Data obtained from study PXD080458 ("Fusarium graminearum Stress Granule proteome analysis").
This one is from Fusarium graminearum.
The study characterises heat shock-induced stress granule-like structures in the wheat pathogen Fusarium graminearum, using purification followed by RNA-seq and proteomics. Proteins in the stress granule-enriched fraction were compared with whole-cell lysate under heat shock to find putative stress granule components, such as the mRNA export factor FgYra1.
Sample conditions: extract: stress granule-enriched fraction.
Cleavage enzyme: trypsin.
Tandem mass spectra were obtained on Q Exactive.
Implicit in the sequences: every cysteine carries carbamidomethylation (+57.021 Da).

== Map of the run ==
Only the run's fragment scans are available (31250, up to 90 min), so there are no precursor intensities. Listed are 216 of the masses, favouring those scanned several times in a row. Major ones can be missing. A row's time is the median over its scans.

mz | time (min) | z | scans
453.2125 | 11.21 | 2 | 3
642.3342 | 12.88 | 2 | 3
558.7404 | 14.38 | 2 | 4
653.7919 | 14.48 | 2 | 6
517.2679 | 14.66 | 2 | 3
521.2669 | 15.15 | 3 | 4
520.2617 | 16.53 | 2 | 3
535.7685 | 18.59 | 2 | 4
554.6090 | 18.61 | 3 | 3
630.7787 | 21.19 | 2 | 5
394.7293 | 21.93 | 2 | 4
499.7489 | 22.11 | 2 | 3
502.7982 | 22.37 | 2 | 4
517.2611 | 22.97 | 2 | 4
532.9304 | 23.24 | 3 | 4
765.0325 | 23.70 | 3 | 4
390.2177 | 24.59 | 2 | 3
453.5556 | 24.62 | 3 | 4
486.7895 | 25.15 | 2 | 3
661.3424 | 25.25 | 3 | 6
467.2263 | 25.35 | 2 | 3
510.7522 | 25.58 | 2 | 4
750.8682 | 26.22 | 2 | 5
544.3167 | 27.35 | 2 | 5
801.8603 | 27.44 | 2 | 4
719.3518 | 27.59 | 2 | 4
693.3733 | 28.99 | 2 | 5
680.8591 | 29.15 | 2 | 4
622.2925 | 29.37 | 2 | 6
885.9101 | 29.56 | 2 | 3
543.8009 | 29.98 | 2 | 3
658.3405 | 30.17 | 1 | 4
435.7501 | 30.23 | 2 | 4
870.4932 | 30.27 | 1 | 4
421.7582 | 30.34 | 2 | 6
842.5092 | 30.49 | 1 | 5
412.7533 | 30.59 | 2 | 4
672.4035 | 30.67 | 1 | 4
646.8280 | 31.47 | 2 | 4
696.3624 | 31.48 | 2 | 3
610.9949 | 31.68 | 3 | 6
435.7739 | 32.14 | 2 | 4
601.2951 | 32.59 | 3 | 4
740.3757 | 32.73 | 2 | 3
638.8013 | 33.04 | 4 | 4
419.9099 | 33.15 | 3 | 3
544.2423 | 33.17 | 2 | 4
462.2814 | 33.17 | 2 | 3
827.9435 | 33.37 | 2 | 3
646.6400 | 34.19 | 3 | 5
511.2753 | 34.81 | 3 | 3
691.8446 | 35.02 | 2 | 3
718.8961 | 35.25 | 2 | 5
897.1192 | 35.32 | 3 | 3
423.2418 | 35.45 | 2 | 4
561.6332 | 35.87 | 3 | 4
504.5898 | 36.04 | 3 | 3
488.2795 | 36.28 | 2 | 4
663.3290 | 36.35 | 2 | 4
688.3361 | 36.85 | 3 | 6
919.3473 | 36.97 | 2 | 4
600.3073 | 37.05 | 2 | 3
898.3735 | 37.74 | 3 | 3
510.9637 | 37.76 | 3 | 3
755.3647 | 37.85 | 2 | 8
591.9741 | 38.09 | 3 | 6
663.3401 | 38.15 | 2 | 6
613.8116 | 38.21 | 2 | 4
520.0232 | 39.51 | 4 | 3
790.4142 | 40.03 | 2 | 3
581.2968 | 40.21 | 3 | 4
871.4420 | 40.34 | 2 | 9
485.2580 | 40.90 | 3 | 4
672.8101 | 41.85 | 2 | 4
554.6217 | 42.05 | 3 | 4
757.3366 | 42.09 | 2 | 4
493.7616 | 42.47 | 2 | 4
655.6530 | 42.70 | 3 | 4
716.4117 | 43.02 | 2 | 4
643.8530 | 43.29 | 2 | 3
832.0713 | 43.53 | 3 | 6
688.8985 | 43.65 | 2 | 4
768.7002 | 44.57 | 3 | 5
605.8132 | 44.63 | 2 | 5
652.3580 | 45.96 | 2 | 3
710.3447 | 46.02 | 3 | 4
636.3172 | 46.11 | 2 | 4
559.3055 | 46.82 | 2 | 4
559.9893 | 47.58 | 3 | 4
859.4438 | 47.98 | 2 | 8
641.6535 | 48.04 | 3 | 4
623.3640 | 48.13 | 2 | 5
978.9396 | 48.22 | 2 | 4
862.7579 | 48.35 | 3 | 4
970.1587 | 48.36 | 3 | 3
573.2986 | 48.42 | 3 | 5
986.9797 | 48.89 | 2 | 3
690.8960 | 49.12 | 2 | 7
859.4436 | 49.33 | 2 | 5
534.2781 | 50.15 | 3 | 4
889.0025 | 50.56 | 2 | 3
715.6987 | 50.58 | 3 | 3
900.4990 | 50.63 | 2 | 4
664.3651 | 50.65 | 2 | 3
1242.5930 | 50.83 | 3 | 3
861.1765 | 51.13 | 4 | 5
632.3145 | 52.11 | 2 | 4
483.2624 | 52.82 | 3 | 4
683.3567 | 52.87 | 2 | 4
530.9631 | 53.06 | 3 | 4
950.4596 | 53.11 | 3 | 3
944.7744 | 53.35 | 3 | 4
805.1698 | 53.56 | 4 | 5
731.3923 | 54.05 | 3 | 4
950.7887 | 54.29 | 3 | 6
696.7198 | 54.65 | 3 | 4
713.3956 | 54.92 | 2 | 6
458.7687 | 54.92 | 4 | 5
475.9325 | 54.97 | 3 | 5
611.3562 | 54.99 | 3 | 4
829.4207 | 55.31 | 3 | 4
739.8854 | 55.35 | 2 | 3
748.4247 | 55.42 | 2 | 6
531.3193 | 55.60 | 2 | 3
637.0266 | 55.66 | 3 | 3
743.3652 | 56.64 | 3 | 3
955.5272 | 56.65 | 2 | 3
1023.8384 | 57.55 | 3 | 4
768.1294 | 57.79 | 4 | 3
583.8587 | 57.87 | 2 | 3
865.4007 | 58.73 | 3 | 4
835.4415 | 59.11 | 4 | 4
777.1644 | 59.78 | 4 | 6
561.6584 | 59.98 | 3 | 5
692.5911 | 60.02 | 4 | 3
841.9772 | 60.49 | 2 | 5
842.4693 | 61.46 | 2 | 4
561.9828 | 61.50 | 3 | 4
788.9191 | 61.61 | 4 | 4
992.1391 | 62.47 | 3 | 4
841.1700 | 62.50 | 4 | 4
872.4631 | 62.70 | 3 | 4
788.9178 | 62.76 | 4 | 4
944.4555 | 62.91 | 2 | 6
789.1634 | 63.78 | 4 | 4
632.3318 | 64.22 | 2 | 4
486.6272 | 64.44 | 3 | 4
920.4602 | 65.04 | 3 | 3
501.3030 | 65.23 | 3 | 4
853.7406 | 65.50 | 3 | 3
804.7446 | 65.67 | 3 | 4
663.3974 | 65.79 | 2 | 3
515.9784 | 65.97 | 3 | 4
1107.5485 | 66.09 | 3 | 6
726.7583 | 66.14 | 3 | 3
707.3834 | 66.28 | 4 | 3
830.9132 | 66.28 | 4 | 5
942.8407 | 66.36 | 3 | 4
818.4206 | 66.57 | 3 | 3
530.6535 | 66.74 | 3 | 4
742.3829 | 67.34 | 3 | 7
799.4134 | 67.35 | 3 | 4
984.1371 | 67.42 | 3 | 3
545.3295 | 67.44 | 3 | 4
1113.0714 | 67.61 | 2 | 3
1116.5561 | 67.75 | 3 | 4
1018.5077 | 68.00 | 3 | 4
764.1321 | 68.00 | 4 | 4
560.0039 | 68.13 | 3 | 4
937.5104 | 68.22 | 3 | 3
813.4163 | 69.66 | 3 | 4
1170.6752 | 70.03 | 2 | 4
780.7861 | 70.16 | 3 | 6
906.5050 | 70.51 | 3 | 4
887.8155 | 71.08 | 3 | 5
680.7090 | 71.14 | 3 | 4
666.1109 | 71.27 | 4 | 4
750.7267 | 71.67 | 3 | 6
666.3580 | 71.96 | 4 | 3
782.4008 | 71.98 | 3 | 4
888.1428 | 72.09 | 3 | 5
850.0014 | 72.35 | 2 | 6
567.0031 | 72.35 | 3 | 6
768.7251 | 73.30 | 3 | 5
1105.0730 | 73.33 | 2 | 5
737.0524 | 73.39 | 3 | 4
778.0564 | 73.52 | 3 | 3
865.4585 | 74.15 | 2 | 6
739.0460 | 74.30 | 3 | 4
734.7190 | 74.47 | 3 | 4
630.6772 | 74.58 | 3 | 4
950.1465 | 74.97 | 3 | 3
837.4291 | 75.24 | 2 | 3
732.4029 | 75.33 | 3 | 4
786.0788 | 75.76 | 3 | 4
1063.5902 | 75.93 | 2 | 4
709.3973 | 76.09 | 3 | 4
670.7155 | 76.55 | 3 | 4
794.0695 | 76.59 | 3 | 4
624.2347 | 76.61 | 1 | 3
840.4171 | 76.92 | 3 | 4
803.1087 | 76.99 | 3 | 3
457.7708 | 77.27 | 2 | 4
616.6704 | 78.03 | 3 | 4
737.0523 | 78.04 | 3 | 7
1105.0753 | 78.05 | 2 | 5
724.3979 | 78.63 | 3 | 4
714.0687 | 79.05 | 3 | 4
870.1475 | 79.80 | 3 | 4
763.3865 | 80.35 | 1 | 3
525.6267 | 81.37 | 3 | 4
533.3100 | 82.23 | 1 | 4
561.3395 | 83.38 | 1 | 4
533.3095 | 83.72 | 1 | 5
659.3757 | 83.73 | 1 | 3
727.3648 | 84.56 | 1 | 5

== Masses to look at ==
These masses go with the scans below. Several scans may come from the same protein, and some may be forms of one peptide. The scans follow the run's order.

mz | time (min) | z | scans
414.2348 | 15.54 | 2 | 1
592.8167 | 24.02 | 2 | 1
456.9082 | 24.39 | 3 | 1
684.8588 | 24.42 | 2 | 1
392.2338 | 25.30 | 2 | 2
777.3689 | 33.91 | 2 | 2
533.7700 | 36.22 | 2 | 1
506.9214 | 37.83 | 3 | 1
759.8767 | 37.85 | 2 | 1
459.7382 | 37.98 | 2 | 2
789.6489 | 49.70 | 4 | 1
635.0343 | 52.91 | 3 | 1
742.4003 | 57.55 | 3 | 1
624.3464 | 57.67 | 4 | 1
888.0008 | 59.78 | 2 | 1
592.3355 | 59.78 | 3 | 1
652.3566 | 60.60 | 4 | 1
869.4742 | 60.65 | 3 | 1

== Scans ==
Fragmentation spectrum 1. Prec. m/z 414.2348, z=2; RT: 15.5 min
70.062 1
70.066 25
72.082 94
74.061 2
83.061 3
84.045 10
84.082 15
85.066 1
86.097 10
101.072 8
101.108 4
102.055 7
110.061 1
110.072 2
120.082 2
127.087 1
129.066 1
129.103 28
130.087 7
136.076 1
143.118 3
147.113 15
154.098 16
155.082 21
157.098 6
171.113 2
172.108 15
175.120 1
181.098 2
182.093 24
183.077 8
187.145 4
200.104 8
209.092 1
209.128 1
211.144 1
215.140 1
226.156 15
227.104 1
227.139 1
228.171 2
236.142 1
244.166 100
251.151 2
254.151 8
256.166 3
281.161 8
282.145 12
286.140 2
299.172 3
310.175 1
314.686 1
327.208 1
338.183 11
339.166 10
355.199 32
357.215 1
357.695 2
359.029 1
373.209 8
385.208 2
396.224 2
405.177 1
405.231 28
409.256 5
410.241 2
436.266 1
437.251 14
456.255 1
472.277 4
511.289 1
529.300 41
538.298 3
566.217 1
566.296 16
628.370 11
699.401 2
What each peak is: 70.07 imm(P), 72.08 imm(V), 84.05 imm(E-H2O), 84.08 imm(K-NH3), 101.07 a1, 101.11 imm(K), 102.06 imm(E), 129.10 y1-H2O, 130.09 y1-NH3, 143.12 int. AV-CO, 147.11 y1, 157.10 int. VG, 171.11 int. AV, 172.11 a2, 182.09 b2-H2O, 183.08 b2-NH3, 200.10 b2, 209.09 int. EP-H2O, 226.16 y2-H2O, 227.10 int. EP, 227.14 y2-NH3, 244.17 y2, 256.17 int. VGV, 281.16 b3-H2O, 282.15 b3-NH3, 286.14 int. GVE, 299.17 b3, 314.69 y6^2, 338.18 b4-H2O, 339.17 b4-NH3, 355.20 y3-H2O, 373.21 y3, 385.21 int. VGVE, 405.23 precursor-H2O^2, 437.25 b5-H2O, 472.28 y4, 511.29 y5-H2O, 529.30 y5, 566.30 b6-H2O, 628.37 y6, 699.40 y7
Ranking:
#1 QAVGVEPK | 99%

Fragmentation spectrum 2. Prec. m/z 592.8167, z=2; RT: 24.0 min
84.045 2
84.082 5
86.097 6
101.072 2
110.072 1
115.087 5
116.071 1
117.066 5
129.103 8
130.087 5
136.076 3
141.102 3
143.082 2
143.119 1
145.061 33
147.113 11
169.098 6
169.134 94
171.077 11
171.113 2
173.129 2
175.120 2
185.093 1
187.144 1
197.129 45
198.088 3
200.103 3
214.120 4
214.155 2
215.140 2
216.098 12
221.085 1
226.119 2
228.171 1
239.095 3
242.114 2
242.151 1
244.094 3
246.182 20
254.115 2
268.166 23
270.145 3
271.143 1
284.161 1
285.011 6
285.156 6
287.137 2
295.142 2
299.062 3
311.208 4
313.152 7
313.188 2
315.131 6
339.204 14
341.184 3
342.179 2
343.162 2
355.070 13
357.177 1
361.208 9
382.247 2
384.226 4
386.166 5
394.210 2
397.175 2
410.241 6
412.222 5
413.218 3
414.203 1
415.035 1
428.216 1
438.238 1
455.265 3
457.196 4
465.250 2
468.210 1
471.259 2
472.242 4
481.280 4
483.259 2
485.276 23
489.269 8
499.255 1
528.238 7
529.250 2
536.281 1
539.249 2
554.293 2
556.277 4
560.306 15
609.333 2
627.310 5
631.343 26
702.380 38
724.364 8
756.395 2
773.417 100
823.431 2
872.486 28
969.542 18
What each peak is: 84.05 imm(Q-NH3), 84.08 imm(K-NH3), 101.07 imm(Q), 115.09 int. AA-CO, 117.07 a2, 129.10 y1-H2O, 130.09 y1-NH3, 141.10 int. AP-CO, 143.08 int. AA, 143.12 int. VA-CO, 145.06 b2, 147.11 y1, 169.10 int. AP, 169.13 int. PV-CO, 171.11 int. VA, 197.13 int. PV, 198.09 b3-H2O, 200.10 int. AQ, 214.12 int. AAA, 216.10 b3, 226.12 int. GAP, 228.17 y2-H2O, 242.15 int. VAA, 244.09 int. QD, 246.18 y2, 268.17 int. APV, 271.14 int. AAQ, 285.16 a4, 295.14 b4-H2O, 313.15 b4, 313.19 int. VAAA, 315.13 int. AQD, 339.20 int. APVA, 342.18 int. AAAQ, 343.16 int. QDV, 361.21 y3, 384.23 a5, 386.17 int. AAQD, 394.21 b5-H2O, 410.24 int. PVAAA, 412.22 b5, 414.20 int. AQDV, 455.27 a6, 465.25 b6-H2O, 471.26 y4-H2O, 472.24 y4-NH3, 481.28 int. PVAAAA, 483.26 b6, 485.28 y10^2, 489.27 y4, 536.28 b7-H2O, 554.29 b7, 560.31 y5, 631.34 y6, 702.38 y7, 756.40 y8-NH3, 773.42 y8, 872.49 y9, 969.54 y10
Ranking:
#1 SGAPVAAAAQDVK | 99%

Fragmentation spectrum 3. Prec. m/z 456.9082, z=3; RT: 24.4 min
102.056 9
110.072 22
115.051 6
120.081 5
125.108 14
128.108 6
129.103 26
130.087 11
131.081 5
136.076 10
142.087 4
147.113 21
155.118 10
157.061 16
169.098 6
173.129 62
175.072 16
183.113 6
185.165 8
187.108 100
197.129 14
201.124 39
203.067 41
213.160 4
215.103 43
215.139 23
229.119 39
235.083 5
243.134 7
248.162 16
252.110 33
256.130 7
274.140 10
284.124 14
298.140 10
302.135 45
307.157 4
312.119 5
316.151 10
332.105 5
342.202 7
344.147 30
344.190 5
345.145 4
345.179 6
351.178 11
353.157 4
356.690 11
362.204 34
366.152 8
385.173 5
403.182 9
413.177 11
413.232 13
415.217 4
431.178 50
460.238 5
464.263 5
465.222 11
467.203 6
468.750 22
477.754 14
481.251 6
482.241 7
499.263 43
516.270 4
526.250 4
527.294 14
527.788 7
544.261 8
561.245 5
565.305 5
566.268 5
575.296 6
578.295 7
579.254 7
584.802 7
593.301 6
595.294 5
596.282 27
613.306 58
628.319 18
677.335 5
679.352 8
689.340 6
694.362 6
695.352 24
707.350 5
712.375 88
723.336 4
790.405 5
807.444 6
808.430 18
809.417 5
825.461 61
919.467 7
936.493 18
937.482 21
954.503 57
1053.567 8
What each peak is: 102.06 imm(E), 110.07 imm(H), 129.10 y1-H2O, 130.09 y1-NH3, 147.11 y1, 173.13 a2, 175.07 int. SD-CO, 183.11 b2-H2O, 185.17 int. IV-CO, 187.11 int. DV-CO, 201.12 b2, 203.07 int. SD, 213.16 int. IV, 215.10 int. DV, 215.14 int. EI-CO, 229.12 int. VE, 243.13 int. EI, 248.16 y2, 252.11 int. NH, 284.12 int. SDV-H2O, 298.14 b3-H2O, 302.14 int. SDV, 307.16 y5^2, 316.15 b3, 342.20 int. VEI, 344.15 int. DVE, 344.19 y3-H2O, 345.18 y3-NH3, 351.18 int. VNH, 353.16 int. HNT, 356.69 y6^2, 362.20 y3, 366.15 int. NHN, 413.23 y7^2, 415.22 b4, 431.18 int. SDVE, 464.26 int. IVNH, 465.22 int. VNHN, 467.20 int. NHNT, 468.75 y8-H2O^2, 477.75 y8^2, 481.25 y4-H2O, 482.24 y4-NH3, 499.26 y4, 516.27 a5, 526.25 b5-H2O, 527.29 y9^2, 544.26 b5, 584.80 y10^2, 595.29 y5-H2O, 596.28 y5-NH3, 613.31 y5, 628.32 y11^2, 694.36 y6-H2O, 695.35 y6-NH3, 712.38 y6, 807.44 y7-H2O, 808.43 y7-NH3, 825.46 y7, 936.49 y8-H2O, 937.48 y8-NH3, 954.50 y8, 1053.57 y9
Ranking:
#1 LSDVEIVNHNTK | 99%

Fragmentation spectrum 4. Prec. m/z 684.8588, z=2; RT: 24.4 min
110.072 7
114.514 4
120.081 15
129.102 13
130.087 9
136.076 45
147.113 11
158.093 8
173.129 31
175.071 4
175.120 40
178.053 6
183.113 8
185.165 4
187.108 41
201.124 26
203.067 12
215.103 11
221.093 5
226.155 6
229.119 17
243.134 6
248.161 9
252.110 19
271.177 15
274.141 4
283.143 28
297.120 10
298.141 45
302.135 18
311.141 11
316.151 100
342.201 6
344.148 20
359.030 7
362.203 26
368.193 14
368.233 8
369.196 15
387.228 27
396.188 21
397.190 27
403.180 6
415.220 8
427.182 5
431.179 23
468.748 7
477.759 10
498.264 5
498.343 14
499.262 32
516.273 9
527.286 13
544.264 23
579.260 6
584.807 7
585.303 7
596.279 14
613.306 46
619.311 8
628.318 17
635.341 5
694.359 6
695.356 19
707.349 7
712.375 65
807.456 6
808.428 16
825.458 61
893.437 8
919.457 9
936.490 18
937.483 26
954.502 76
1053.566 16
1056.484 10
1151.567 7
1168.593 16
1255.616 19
The same neutral mass as scan 3, in a different charge state and at about the same time. The peaks in common include scan 3's y6, y7, y8, y8^2, y9, y9^2, y10^2 and y11^2.
What each peak is: 110.07 imm(H), 129.10 y1-H2O, 130.09 y1-NH3, 147.11 y1, 173.13 a2, 175.07 int. SD-CO, 183.11 b2-H2O, 187.11 int. DV-CO, 201.12 b2, 203.07 int. SD, 215.10 int. DV, 229.12 int. VE, 243.13 int. EI, 248.16 y2, 252.11 int. NH, 298.14 b3-H2O, 302.14 int. SDV, 316.15 b3, 342.20 int. VEI, 344.15 int. DVE, 362.20 y3, 415.22 b4, 431.18 int. SDVE, 468.75 y8-H2O^2, 477.76 y8^2, 499.26 y4, 527.29 y9^2, 544.26 b5, 584.81 y10^2, 585.30 y10^2+i, 596.28 y5-NH3, 613.31 y5, 619.31 y11-H2O^2, 628.32 y11^2, 694.36 y6-H2O, 695.36 y6-NH3, 712.38 y6, 807.46 y7-H2O, 808.43 y7-NH3, 825.46 y7, 936.49 y8-H2O, 937.48 y8-NH3, 954.50 y8, 1053.57 y9, 1151.57 y10-NH3, 1168.59 y10, 1255.62 y11
Ranking:
#1 LSDVEIVNHNTK | 99%

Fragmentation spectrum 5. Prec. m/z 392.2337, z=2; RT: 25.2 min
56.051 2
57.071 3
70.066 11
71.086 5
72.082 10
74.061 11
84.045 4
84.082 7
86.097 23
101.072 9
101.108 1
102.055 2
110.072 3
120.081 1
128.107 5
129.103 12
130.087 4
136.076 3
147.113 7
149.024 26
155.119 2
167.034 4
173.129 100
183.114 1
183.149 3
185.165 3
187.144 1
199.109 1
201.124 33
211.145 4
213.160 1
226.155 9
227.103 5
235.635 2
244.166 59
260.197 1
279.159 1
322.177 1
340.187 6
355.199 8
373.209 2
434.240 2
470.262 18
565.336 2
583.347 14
What each peak is: 70.07 imm(P), 72.08 imm(V), 74.06 a1, 84.05 imm(E-H2O), 84.08 imm(K-NH3), 86.10 imm(L/I), 101.11 imm(K), 102.06 imm(E), 129.10 y1-H2O, 130.09 y1-NH3, 147.11 y1, 173.13 a2, 183.11 b2-H2O, 183.15 int. LP-CO, 185.17 int. VL-CO, 199.11 int. PE-CO, 201.12 b2, 211.15 int. LP, 213.16 int. VL, 226.16 y2-H2O, 227.10 int. PE, 235.64 y4^2, 244.17 y2, 322.18 int. LPE-H2O, 340.19 int. LPE, 355.20 y3-H2O, 373.21 y3, 470.26 y4, 565.34 y5-H2O, 583.35 y5
Ranking:
#1 TVLPEPK | 99%

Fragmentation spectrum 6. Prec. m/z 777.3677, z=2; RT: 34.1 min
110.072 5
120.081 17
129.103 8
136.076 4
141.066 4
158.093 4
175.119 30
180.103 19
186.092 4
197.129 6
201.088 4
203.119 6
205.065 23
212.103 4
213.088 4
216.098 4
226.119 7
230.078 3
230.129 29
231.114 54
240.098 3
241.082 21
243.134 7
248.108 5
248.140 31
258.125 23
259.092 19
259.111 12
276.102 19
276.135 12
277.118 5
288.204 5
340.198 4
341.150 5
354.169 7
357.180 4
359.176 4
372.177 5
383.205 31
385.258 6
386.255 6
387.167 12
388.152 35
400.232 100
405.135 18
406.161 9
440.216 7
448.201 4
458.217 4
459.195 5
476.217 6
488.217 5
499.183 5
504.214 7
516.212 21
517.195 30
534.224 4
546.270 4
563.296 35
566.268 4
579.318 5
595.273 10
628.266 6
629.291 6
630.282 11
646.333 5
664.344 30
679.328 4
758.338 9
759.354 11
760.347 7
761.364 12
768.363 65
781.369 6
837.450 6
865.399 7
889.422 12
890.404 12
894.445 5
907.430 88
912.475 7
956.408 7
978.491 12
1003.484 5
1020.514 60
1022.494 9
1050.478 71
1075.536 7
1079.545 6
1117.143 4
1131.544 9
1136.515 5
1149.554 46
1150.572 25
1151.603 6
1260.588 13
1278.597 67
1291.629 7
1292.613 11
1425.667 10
What each peak is: 120.08 imm(F), 136.08 imm(Y), 158.09 y1-NH3, 175.12 y1, 216.10 int. NT, 226.12 int. PQ, 241.08 int. EE-H2O, 243.13 int. EL, 248.14 a2, 258.13 b2-H2O, 259.09 int. EE, 259.11 b2-NH3, 276.14 b2, 277.12 int. FE, 354.17 int. EEL-H2O, 357.18 int. LEN, 372.18 int. EEL, 383.21 y3-NH3, 387.17 b3-H2O, 388.15 b3-NH3, 400.23 y3, 406.16 int. FEE, 476.22 int. NTYP, 516.21 b4-H2O, 517.20 b4-NH3, 534.22 b4, 546.27 y4-NH3, 563.30 y4, 629.29 b5-H2O, 630.28 b5-NH3, 646.33 y5-H2O, 664.34 y5, 758.34 b6-H2O, 761.36 y6-NH3, 768.36 precursor-H2O^2, 889.42 y7-H2O, 907.43 y7, 1003.48 y8-NH3, 1020.51 y8, 1131.54 y9-H2O, 1149.55 y9, 1260.59 y10-H2O, 1278.60 y10, 1425.67 y11
Ranking:
#1 QFEELENTYPQR | 99%
Further peaks fit a co-eluting peptide: M(ox)GAEVPGDSVGDEFK (2+, m/z 777.34): 205.07 b2, 276.10 b3, 504.21 b5, 595.27 y5, 1050.48 y10

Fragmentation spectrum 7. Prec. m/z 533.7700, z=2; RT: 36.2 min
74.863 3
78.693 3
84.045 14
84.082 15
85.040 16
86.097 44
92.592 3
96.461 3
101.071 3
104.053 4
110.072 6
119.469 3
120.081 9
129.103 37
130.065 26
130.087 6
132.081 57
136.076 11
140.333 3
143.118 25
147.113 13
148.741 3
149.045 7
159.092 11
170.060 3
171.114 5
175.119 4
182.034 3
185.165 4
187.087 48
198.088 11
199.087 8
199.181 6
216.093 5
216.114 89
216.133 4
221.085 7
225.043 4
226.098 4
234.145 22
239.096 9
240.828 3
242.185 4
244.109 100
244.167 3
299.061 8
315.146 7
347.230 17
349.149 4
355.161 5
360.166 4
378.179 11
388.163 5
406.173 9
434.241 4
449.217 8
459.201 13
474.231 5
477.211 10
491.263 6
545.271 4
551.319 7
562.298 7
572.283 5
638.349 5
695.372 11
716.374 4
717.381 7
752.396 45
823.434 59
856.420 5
What each peak is: 84.08 imm(K-NH3), 86.10 imm(L/I), 120.08 imm(F), 129.10 y1-H2O, 130.09 y1-NH3, 147.11 y1, 159.09 imm(W), 216.11 a2, 216.13 y2-H2O, 226.10 b2-H2O, 234.15 y2, 244.11 b2, 315.15 b3, 347.23 y3, 349.15 int. GSGF, 551.32 y5, 638.35 y6, 695.37 y7, 752.40 y8, 823.43 y9
Ranking:
#1 GWAGGSGFISK | 99%

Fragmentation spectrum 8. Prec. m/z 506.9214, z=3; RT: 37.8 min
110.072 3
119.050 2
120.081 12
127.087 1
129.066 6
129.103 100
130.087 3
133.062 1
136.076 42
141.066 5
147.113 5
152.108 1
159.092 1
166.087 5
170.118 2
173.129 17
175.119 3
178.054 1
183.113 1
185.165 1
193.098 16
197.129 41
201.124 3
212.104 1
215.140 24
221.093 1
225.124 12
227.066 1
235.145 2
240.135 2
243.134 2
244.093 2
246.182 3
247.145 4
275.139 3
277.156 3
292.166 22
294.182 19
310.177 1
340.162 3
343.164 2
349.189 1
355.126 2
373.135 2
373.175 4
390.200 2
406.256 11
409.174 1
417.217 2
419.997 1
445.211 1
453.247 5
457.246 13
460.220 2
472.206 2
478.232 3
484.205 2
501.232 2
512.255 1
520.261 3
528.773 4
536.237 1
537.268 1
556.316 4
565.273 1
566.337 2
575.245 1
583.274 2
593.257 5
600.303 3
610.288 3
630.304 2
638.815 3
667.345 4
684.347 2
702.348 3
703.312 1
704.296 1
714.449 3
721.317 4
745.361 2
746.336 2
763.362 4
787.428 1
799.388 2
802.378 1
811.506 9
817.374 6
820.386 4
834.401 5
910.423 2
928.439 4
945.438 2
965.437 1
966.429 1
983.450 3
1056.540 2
What each peak is: 120.08 imm(F), 136.08 imm(Y), 166.09 y1, 215.14 a2, 225.12 b2-H2O, 243.13 b2, 277.16 y2-NH3, 294.18 y2, 343.16 int. DQV, 349.19 int. GYK, 355.13 int. EDQ-H2O, 373.14 int. EDQ, 373.18 int. KED, 445.21 b4-H2O, 457.25 y3, 472.21 int. EDQV, 478.23 int. GYKE, 501.23 int. KEDQ, 520.26 y8-NH3^2, 528.77 y8^2, 536.24 int. YKED, 556.32 y4, 630.30 y10-NH3^2, 638.82 y10^2, 667.35 y5-NH3, 702.35 b6-H2O, 817.37 b7-H2O, 928.44 y7, 945.44 b8-H2O, 1056.54 y8
Ranking:
#1 ELGYKEDQVYKF | 99%

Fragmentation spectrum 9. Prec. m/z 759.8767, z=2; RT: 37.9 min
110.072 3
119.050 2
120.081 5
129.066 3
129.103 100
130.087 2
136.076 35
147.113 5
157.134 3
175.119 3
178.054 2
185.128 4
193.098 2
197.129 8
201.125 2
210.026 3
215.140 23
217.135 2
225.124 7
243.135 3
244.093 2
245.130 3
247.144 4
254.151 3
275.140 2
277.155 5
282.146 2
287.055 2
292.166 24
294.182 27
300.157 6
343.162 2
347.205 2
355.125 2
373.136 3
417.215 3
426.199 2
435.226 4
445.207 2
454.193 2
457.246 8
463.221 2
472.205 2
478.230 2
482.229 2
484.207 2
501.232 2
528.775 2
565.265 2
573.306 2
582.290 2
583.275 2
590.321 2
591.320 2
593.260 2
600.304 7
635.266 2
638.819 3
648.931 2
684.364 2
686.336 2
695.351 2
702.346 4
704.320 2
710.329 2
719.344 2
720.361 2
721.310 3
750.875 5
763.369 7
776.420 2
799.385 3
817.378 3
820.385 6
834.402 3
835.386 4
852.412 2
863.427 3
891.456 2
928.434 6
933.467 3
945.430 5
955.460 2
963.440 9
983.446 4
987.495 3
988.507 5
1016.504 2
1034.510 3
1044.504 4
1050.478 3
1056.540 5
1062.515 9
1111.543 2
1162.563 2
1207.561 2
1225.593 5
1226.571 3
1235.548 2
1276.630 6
Same neutral mass as scan 8, in a different charge state and at about the same time. Shared peaks include scan 8's b2, y2, y3, y7, y8, y8^2 and y10^2.
What each peak is: 120.08 imm(F), 136.08 imm(Y), 215.14 a2, 225.12 b2-H2O, 243.14 b2, 244.09 int. DQ, 277.16 y2-NH3, 282.15 b3-H2O, 292.17 int. YK, 294.18 y2, 300.16 b3, 343.16 int. DQV, 355.13 int. EDQ-H2O, 373.14 int. EDQ, 435.23 a4, 445.21 b4-H2O, 457.25 y3, 463.22 b4, 472.21 int. EDQV, 478.23 int. GYKE, 482.23 b8^2, 501.23 int. KEDQ, 528.78 y8^2, 573.31 b5-H2O, 591.32 b5, 638.82 y10^2, 684.36 y5, 695.35 y11^2, 702.35 b6-H2O, 720.36 b6, 750.88 precursor-H2O^2, 817.38 b7-H2O, 835.39 b7, 928.43 y7, 945.43 b8-H2O, 963.44 b8, 1044.50 b9-H2O, 1056.54 y8, 1062.52 b9, 1207.56 b10-H2O, 1225.59 b10, 1276.63 y10
Ranking:
#1 ELGYKEDQVYKF | 99%

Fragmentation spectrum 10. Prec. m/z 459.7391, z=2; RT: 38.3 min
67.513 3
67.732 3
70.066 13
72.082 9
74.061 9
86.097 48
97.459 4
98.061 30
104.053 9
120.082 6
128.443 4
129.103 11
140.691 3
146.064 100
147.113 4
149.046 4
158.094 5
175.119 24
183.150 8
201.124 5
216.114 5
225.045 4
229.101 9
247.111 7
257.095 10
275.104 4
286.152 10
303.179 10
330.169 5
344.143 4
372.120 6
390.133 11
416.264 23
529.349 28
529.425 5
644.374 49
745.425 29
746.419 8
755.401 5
What each peak is: no assignments
Ranking: no peptide assigned

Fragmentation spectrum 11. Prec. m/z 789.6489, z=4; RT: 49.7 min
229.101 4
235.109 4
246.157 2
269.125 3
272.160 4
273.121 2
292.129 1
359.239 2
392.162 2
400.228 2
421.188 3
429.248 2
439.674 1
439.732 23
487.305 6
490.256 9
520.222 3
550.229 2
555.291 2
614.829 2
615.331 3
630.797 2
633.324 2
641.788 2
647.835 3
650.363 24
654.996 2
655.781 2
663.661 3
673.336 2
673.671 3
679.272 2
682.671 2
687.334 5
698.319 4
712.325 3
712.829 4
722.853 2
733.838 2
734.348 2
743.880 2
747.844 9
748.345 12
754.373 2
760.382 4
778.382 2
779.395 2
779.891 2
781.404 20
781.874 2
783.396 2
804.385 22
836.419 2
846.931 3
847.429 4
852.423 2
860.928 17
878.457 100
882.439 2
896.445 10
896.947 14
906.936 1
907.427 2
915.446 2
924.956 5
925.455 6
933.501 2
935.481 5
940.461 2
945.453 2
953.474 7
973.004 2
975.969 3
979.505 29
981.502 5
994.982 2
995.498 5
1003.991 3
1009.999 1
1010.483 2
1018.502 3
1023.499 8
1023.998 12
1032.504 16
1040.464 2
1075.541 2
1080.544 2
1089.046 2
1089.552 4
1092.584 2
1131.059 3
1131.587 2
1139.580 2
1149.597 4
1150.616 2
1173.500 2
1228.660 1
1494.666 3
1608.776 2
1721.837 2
What each peak is: 229.10 int. PM, 235.11 b2, 246.16 y2, 272.16 int. TGI, 273.12 int. GGTG, 292.13 int. YQ, 359.24 y3, 392.16 int. PMY, 421.19 b3, 439.73 y7^2, 490.26 y8^2, 520.22 int. PMYQ, 550.23 b4, 650.36 y5, 655.78 b10^2, 679.27 b5, 712.33 b11^2, 712.83 b11^2+i, 747.84 b12^2, 748.35 b12^2+i, 781.40 y6, 804.39 b13^2, 860.93 b14^2, 878.46 y7, 896.45 b15^2, 896.95 b15^2+i, 924.96 b16^2, 925.46 b16^2+i, 953.47 b17^2, 979.51 y8, 994.98 b18-H2O^2, 1003.99 b18^2, 1023.50 b19-H2O^2, 1024.00 b19-NH3^2, 1032.50 b19^2, 1040.46 b8-H2O, 1089.05 b20^2, 1089.55 b20^2+i, 1092.58 y9, 1131.06 b21-NH3^2, 1173.50 b9, 1494.67 b12
Ranking:
#1 YAWEENKHDHIALIAGGTGITPMYQLAR | 99%

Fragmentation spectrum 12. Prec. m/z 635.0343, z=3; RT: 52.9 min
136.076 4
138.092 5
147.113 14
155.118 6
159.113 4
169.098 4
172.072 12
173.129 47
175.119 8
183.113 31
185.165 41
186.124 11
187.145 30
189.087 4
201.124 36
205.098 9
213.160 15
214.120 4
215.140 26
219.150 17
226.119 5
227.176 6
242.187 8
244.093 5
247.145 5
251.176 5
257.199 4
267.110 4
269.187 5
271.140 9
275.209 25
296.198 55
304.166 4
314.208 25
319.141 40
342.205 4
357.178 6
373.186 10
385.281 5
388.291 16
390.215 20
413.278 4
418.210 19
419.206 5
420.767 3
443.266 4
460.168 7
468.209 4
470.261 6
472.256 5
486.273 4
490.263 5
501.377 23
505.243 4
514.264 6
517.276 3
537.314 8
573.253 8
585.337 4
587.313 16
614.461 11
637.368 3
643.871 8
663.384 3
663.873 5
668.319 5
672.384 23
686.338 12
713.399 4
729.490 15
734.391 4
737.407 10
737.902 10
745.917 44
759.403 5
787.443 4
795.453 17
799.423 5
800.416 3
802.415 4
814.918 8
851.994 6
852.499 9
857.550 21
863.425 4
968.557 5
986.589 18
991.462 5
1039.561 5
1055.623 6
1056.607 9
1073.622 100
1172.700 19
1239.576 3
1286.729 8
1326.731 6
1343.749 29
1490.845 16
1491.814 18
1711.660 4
What each peak is: 147.11 y1, 172.07 int. GN, 173.13 a2, 183.11 b2-H2O, 185.17 int. LV-CO, 186.12 int. NV-CO, 187.15 int. TL-CO, 201.12 b2, 205.10 int. FG, 213.16 int. LV, 214.12 int. NV, 215.14 int. TL, 219.15 int. VF-CO, 227.18 int. IL, 242.19 int. LK, 244.09 int. QD, 247.15 int. VF, 257.20 y2-H2O, 271.14 int. GNV, 275.21 y2, 296.20 b3-H2O, 304.17 int. VFG, 314.21 b3, 319.14 int. FGN, 342.21 int. DIL, 357.18 int. QDI, 385.28 a4, 388.29 y3, 413.28 b4, 418.21 int. VFGN, 420.77 y7-NH3^2, 460.17 int. SEQD, 470.26 int. QDIL, 501.38 y4, 537.31 y9^2, 614.46 y5, 643.87 y11^2, 663.38 y12-H2O^2, 663.87 y12-NH3^2, 672.38 y12^2, 713.40 b7-H2O, 729.49 y6, 737.41 y13-NH3^2, 737.90 y13-NH3^2+i, 745.92 y13^2, 795.45 y14^2, 851.99 y15^2, 852.50 y15^2+i, 857.55 y7, 986.59 y8, 1055.62 y9-H2O, 1056.61 y9-NH3, 1073.62 y9, 1172.70 y10, 1286.73 y11, 1326.73 y12-NH3, 1343.75 y12
Ranking:
#1 VTLVFGNVSEQDILLKK | 99%

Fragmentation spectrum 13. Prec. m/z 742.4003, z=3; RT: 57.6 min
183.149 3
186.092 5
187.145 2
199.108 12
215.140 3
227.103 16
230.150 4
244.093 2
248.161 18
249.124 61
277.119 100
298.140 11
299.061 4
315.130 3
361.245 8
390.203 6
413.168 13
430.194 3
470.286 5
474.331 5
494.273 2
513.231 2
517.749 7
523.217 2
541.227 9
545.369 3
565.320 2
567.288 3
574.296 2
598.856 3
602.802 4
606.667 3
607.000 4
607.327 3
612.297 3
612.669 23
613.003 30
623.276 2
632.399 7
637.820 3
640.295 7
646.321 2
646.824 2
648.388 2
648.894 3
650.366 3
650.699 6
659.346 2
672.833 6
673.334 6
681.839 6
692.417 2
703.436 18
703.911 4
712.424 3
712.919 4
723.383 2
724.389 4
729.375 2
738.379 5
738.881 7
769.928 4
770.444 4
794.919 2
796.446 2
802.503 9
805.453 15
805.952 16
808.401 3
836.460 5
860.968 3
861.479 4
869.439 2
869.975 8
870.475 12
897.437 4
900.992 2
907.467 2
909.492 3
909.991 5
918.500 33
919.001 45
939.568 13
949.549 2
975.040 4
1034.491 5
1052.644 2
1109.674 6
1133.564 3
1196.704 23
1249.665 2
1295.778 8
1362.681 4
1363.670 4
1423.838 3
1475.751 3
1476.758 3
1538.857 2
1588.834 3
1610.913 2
What each peak is: 187.15 int. LT-CO, 199.11 int. PE-CO, 215.14 int. LT, 227.10 int. PE, 230.15 y2-H2O, 244.09 int. DQ, 248.16 y2, 249.12 a2, 277.12 b2, 298.14 int. PEA, 315.13 int. ADQ, 361.25 y3, 390.20 b3, 413.17 int. PEAD, 430.19 int. DQVS, 470.29 y9^2, 474.33 y4, 541.23 int. PEADQ, 545.37 y5, 598.86 y12^2, 612.67 y18^3, 613.00 y18^3+i, 632.40 y6, 640.30 int. PEADQV, 648.39 y13^2, 648.89 y13^2+i, 650.37 y19^3, 650.70 y19^3+i, 703.44 y7, 703.91 y14-NH3^2, 712.42 y14^2, 712.92 y14^2+i, 769.93 y15^2, 796.45 y16-H2O^2, 802.50 y8, 805.45 y16^2, 805.95 y16^2+i, 860.97 y17-H2O^2, 869.98 y17^2, 870.48 y17^2+i, 909.49 y18-H2O^2, 909.99 y18-NH3^2, 918.50 y18^2, 919.00 y18^2+i, 939.57 y9, 975.04 y19^2, 1052.64 y10, 1109.67 y11, 1196.70 y12, 1295.78 y13, 1423.84 y14, 1538.86 y15
Ranking:
#1 FELPEADQVSGLHVASALLTK | 99%

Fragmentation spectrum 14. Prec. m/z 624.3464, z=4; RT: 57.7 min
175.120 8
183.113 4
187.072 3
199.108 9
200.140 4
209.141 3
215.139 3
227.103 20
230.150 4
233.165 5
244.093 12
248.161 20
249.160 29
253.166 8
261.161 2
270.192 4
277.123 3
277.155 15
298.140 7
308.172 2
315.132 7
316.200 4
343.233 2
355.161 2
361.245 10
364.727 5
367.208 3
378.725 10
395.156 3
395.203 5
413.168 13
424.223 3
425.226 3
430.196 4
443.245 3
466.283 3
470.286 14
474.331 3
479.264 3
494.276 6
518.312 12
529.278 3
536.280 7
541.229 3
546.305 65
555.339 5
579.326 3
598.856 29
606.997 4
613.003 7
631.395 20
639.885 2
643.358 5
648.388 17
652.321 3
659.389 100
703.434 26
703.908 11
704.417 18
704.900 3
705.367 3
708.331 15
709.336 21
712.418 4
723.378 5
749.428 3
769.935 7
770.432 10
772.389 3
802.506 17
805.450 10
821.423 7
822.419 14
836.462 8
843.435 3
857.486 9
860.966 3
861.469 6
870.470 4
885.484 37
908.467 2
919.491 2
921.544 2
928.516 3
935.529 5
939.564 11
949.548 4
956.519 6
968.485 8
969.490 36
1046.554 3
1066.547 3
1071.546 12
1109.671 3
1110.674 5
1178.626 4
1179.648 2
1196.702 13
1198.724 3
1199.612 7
Compared with scan 13, the neutral mass is about 269.18 Da heavier. The peaks in common include that scan's y9^2, y11, y12, y12^2, y13^2, y14^2, y15^2 and y16^2. Moved by the same mass: scan 13's b2 to 546.31 (b4 here), b3 to 659.39 (b5 here).
What each peak is: 187.07 int. AD, 199.11 int. PE-CO, 215.14 int. LT, 227.10 int. PE, 230.15 y2-H2O, 244.09 int. DQ, 248.16 y2, 253.17 b2-NH3, 270.19 b2, 298.14 int. PEA, 308.17 int. GLH, 315.13 int. ADQ, 343.23 y3-H2O, 361.25 y3, 378.73 b6^2, 395.20 int. SGLH, 413.17 int. PEAD, 430.20 int. DQVS, 443.25 b7^2, 470.29 y9^2, 474.33 y4, 518.31 y10-NH3^2, 529.28 b4-NH3, 536.28 b9^2, 541.23 int. PEADQ, 546.31 b4, 555.34 y11^2, 598.86 y12^2, 631.40 a5, 648.39 y13^2, 659.39 b5, 703.43 y7, 703.91 y14-NH3^2, 712.42 y14^2, 769.94 y15^2, 770.43 y15^2+i, 802.51 y8, 805.45 y16^2, 857.49 a7, 860.97 y17-H2O^2, 885.48 b7, 939.56 y9, 956.52 b8, 1071.55 b9, 1109.67 y11, 1196.70 y12, 1199.61 b10
Ranking:
#1 LRFELPEADQVSGLHVASALLTK | 99%

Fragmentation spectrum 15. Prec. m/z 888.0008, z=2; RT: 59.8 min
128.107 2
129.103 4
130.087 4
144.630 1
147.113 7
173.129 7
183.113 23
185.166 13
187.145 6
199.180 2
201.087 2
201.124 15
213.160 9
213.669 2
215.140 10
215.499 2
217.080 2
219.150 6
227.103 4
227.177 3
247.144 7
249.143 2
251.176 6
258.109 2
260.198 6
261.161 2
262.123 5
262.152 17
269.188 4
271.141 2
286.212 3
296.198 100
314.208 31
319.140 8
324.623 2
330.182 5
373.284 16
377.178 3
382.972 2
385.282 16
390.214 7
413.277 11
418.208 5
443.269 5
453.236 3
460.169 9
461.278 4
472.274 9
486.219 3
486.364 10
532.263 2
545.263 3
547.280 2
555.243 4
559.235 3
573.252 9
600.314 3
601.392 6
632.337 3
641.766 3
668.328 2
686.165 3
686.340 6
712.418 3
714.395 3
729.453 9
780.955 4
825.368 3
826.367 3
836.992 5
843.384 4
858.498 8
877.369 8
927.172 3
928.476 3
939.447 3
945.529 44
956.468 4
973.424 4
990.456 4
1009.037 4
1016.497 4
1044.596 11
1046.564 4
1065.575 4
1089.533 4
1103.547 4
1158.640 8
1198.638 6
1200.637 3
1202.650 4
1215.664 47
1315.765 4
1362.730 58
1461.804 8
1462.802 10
Relative to scan 12, this peptide measures about 128.09 Da lighter. The peaks in common include that scan's b2, b3, b4 and y1. Shifted by that mass: scan 12's y3 to 260.20 (y2 here), y4 to 373.28 (y3 here), y5 to 486.36 (y4 here), y6 to 601.39 (y5 here), y7 to 729.45 (y6 here).
What each peak is: 129.10 y1-H2O, 130.09 y1-NH3, 147.11 y1, 173.13 a2, 183.11 b2-H2O, 185.17 int. LV-CO, 187.15 int. TL-CO, 199.18 int. IL-CO, 201.12 b2, 213.16 int. LV, 215.14 int. TL, 219.15 int. VF-CO, 227.18 int. IL, 247.14 int. VF, 258.11 int. EQ, 260.20 y2, 271.14 int. GNV, 286.21 a3, 296.20 b3-H2O, 314.21 b3, 319.14 int. FGN, 373.28 y3, 385.28 a4, 413.28 b4, 418.21 int. VFGN, 460.17 int. SEQD, 461.28 int. TLVF, 486.22 int. EQDI, 486.36 y4, 601.39 y5, 712.42 y6-NH3, 729.45 y6, 858.50 y7, 945.53 y8, 1044.60 y9, 1046.56 b10, 1158.64 y10, 1198.64 y11-NH3, 1215.66 y11, 1362.73 y12, 1461.80 y13, 1462.80 y13+i
Ranking:
#1 VTLVFGNVSEQDILLK | 99%

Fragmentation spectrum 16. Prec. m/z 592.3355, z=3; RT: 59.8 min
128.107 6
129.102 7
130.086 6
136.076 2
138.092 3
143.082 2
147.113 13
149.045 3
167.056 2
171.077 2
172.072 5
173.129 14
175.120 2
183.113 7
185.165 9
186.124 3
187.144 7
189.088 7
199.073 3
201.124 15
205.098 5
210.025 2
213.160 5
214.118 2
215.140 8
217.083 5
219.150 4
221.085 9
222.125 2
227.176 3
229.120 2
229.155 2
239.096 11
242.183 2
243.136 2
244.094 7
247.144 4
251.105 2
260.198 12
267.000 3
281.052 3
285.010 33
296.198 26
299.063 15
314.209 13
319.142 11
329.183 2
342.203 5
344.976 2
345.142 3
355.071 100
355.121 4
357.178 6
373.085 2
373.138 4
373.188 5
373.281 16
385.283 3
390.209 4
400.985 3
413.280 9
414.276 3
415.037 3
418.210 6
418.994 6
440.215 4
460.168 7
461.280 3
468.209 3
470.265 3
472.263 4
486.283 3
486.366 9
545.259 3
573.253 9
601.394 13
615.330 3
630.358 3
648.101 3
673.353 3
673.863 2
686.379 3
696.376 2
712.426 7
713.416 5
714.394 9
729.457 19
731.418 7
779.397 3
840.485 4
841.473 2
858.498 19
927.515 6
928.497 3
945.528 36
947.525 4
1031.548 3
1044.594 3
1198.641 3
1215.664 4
Same neutral mass as scan 15, at another charge and at about the same time. The peaks in common include scan 15's y3, y4, y5, y6, y7, y8, y9 and y11.
What each peak is: 129.10 y1-H2O, 130.09 y1-NH3, 147.11 y1, 172.07 int. GN, 173.13 a2, 183.11 b2-H2O, 185.17 int. LV-CO, 186.12 int. NV-CO, 187.14 y3^2, 189.09 int. SE-CO, 199.07 int. SE-H2O, 201.12 b2, 205.10 int. FG, 213.16 int. LV, 214.12 int. NV, 215.14 int. TL, 217.08 int. SE, 219.15 int. VF-CO, 227.18 int. IL, 229.12 int. DI, 244.09 int. QD, 247.14 int. VF, 260.20 y2, 296.20 b3-H2O, 314.21 b3, 319.14 int. FGN, 342.20 int. DIL, 345.14 int. SEQ, 357.18 int. QDI, 373.14 int. EQD, 373.28 y3, 385.28 a4, 413.28 b4, 418.21 int. VFGN, 460.17 int. SEQD, 461.28 int. TLVF, 470.27 int. QDIL, 486.37 y4, 601.39 y5, 673.35 y12-NH3^2, 712.43 y6-NH3, 714.39 b7-NH3, 729.46 y6, 731.42 b7, 840.49 y7-H2O, 841.47 y7-NH3, 858.50 y7, 927.52 y8-H2O, 928.50 y8-NH3, 945.53 y8, 1044.59 y9, 1198.64 y11-NH3, 1215.66 y11
Ranking:
#1 VTLVFGNVSEQDILLK | 99%

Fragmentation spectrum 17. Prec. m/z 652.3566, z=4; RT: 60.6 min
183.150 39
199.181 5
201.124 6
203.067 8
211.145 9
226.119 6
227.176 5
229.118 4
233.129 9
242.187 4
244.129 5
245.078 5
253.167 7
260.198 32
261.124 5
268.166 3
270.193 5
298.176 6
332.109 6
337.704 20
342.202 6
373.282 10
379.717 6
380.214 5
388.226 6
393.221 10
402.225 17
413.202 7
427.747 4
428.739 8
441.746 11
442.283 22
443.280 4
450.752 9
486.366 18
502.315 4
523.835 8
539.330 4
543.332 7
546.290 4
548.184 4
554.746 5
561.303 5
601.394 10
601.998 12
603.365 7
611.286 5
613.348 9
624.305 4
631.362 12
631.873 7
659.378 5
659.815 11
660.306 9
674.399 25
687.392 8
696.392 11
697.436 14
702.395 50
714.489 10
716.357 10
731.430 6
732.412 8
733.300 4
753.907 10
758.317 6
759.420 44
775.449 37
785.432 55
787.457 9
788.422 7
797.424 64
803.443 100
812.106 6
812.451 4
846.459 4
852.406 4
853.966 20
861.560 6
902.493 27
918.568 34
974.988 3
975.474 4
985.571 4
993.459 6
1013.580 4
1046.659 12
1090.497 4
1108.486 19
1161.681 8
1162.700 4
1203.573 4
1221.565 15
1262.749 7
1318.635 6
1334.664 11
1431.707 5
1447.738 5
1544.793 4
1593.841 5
What each peak is: 183.15 int. PI-CO, 199.18 int. LL-CO, 201.12 int. IS, 203.07 int. SD, 211.15 int. PI, 227.18 int. LL, 229.12 int. LD, 233.13 int. PY-CO, 242.19 y2-H2O, 244.13 int. DK, 245.08 int. DE, 260.20 y2, 261.12 int. PY, 268.17 b3-H2O, 270.19 int. LR, 298.18 int. PIS, 332.11 int. SDE, 342.20 int. LDL, 373.28 y3, 393.22 b7-H2O^2, 402.23 b7^2, 413.20 int. PISD, 441.75 b8-H2O^2, 442.28 b4, 450.75 b8^2, 486.37 y4, 523.84 y9^2, 539.33 b5, 601.39 y5, 602.00 y16^3, 631.87 y11^2, 674.40 a6, 687.39 y12-H2O^2, 696.39 y12^2, 702.40 b6, 753.91 y13^2, 775.45 a7, 785.43 b7-H2O, 788.42 y14-H2O^2, 797.42 y14^2, 803.44 b7, 853.97 y15^2, 902.49 y16^2, 918.57 y8, 1013.58 b9, 1046.66 y9, 1161.68 y10, 1262.75 y11, 1593.84 y14
Ranking:
#1 ATLRPYTPISDETDKGFLDLLIK | 99%

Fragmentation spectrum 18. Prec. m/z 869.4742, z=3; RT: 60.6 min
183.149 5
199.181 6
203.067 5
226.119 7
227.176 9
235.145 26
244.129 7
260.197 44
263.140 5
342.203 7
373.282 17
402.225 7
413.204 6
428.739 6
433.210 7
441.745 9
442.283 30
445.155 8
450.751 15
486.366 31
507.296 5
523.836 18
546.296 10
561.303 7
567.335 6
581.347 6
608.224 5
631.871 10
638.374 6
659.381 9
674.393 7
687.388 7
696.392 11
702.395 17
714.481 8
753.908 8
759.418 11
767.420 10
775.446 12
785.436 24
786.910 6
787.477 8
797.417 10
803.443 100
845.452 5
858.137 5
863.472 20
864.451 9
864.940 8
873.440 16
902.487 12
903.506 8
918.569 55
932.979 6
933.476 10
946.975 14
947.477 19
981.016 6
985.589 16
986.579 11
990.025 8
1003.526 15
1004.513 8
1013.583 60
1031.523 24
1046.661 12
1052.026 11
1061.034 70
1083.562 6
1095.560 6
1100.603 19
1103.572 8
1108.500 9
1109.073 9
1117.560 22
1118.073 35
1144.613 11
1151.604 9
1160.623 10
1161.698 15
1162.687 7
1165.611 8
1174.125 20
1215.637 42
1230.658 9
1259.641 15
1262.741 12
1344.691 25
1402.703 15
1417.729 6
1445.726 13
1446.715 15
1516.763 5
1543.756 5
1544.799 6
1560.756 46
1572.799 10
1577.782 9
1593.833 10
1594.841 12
The same neutral mass as scan 17, in a different charge state and at about the same time. The peaks in common include that scan's y10, y11, y11^2, y12^2, y13^2, y14, y14^2 and y16^2.
What each peak is: 199.18 int. LL-CO, 203.07 int. SD, 227.18 int. LL, 244.13 int. DK, 260.20 y2, 342.20 int. LDL, 373.28 y3, 402.23 b7^2, 413.20 int. PISD, 433.21 int. GFLD, 441.75 b8-H2O^2, 442.28 b4, 450.75 b8^2, 486.37 y4, 507.30 b9^2, 523.84 y9^2, 581.35 y10^2, 631.87 y11^2, 687.39 y12-H2O^2, 696.39 y12^2, 702.40 b6, 714.48 y6, 753.91 y13^2, 775.45 a7, 785.44 b7-H2O, 797.42 y14^2, 803.44 b7, 845.45 y15-NH3^2, 863.47 precursor-H2O^3, 864.45 b16-H2O^2, 864.94 b16-NH3^2, 873.44 b16^2, 902.49 y16^2, 918.57 y8, 946.98 b17^2, 947.48 b17^2+i, 985.59 a9, 1003.53 b18^2, 1013.58 b9, 1046.66 y9, 1052.03 b19-H2O^2, 1061.03 b19^2, 1100.60 b10, 1109.07 b20-NH3^2, 1117.56 b20^2, 1161.70 y10, 1165.61 b21-NH3^2, 1174.13 b21^2, 1215.64 b11, 1230.66 b22^2, 1262.74 y11, 1344.69 b12, 1417.73 a13, 1445.73 b13, 1543.76 b14-NH3, 1560.76 b14, 1593.83 y14, 1594.84 y14+i
Ranking:
#1 ATLRPYTPISDETDKGFLDLLIK | 99%

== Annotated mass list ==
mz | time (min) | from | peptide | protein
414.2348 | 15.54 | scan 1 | QAVGVEPK | NADH-cytochrome b5 reductase (A0A2H3FT63)
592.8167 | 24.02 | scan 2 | SGAPVAAAAQDVK | NADH-cytochrome b5 reductase (A0A2H3FT63)
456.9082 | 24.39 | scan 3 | LSDVEIVNHNTK | NADH-cytochrome b5 reductase (A0A2H3FT63)
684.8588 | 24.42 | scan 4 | LSDVEIVNHNTK | NADH-cytochrome b5 reductase (A0A2H3FT63)
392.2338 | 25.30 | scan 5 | TVLPEPK | NADH-cytochrome b5 reductase (A0A2H3FT63)
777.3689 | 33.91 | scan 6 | QFEELENTYPQR | NADH-cytochrome b5 reductase (A0A2H3FT63)
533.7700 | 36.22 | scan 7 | GWAGGSGFISK | NADH-cytochrome b5 reductase (A0A2H3FT63)
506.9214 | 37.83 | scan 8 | ELGYKEDQVYKF | NADH-cytochrome b5 reductase (A0A2H3FT63)
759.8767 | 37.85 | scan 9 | ELGYKEDQVYKF | NADH-cytochrome b5 reductase (A0A2H3FT63)
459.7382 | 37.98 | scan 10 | unassigned | -
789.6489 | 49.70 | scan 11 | YAWEENKHDHIALIAGGTGITPMYQLAR | NADH-cytochrome b5 reductase (A0A2H3FT63)
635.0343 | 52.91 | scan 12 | VTLVFGNVSEQDILLKK | NADH-cytochrome b5 reductase (A0A2H3FT63)
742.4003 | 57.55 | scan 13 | FELPEADQVSGLHVASALLTK | NADH-cytochrome b5 reductase (A0A2H3FT63)
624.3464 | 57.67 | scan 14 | LRFELPEADQVSGLHVASALLTK | NADH-cytochrome b5 reductase (A0A2H3FT63)
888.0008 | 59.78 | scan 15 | VTLVFGNVSEQDILLK | NADH-cytochrome b5 reductase (A0A2H3FT63)
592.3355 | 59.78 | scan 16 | VTLVFGNVSEQDILLK | NADH-cytochrome b5 reductase (A0A2H3FT63)
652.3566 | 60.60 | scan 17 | ATLRPYTPISDETDKGFLDLLIK | NADH-cytochrome b5 reductase (A0A2H3FT63)
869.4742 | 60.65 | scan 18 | ATLRPYTPISDETDKGFLDLLIK | NADH-cytochrome b5 reductase (A0A2H3FT63)

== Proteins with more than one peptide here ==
- Scans 1, 2, 3, 4, 5, 6, 7, 8, 9, 11, 12, 13, 14, 15, 16, 17 and 18: 13 peptides of NADH-cytochrome b5 reductase (FUG_LOCUS257972, A0A2H3FT63, Gibberella zeae). These scans cover residues 52-72, 87-98, 100-122, 131-153, 182-209, 221-249, 262-272, 277-283 and 320-331 of its 331 residues.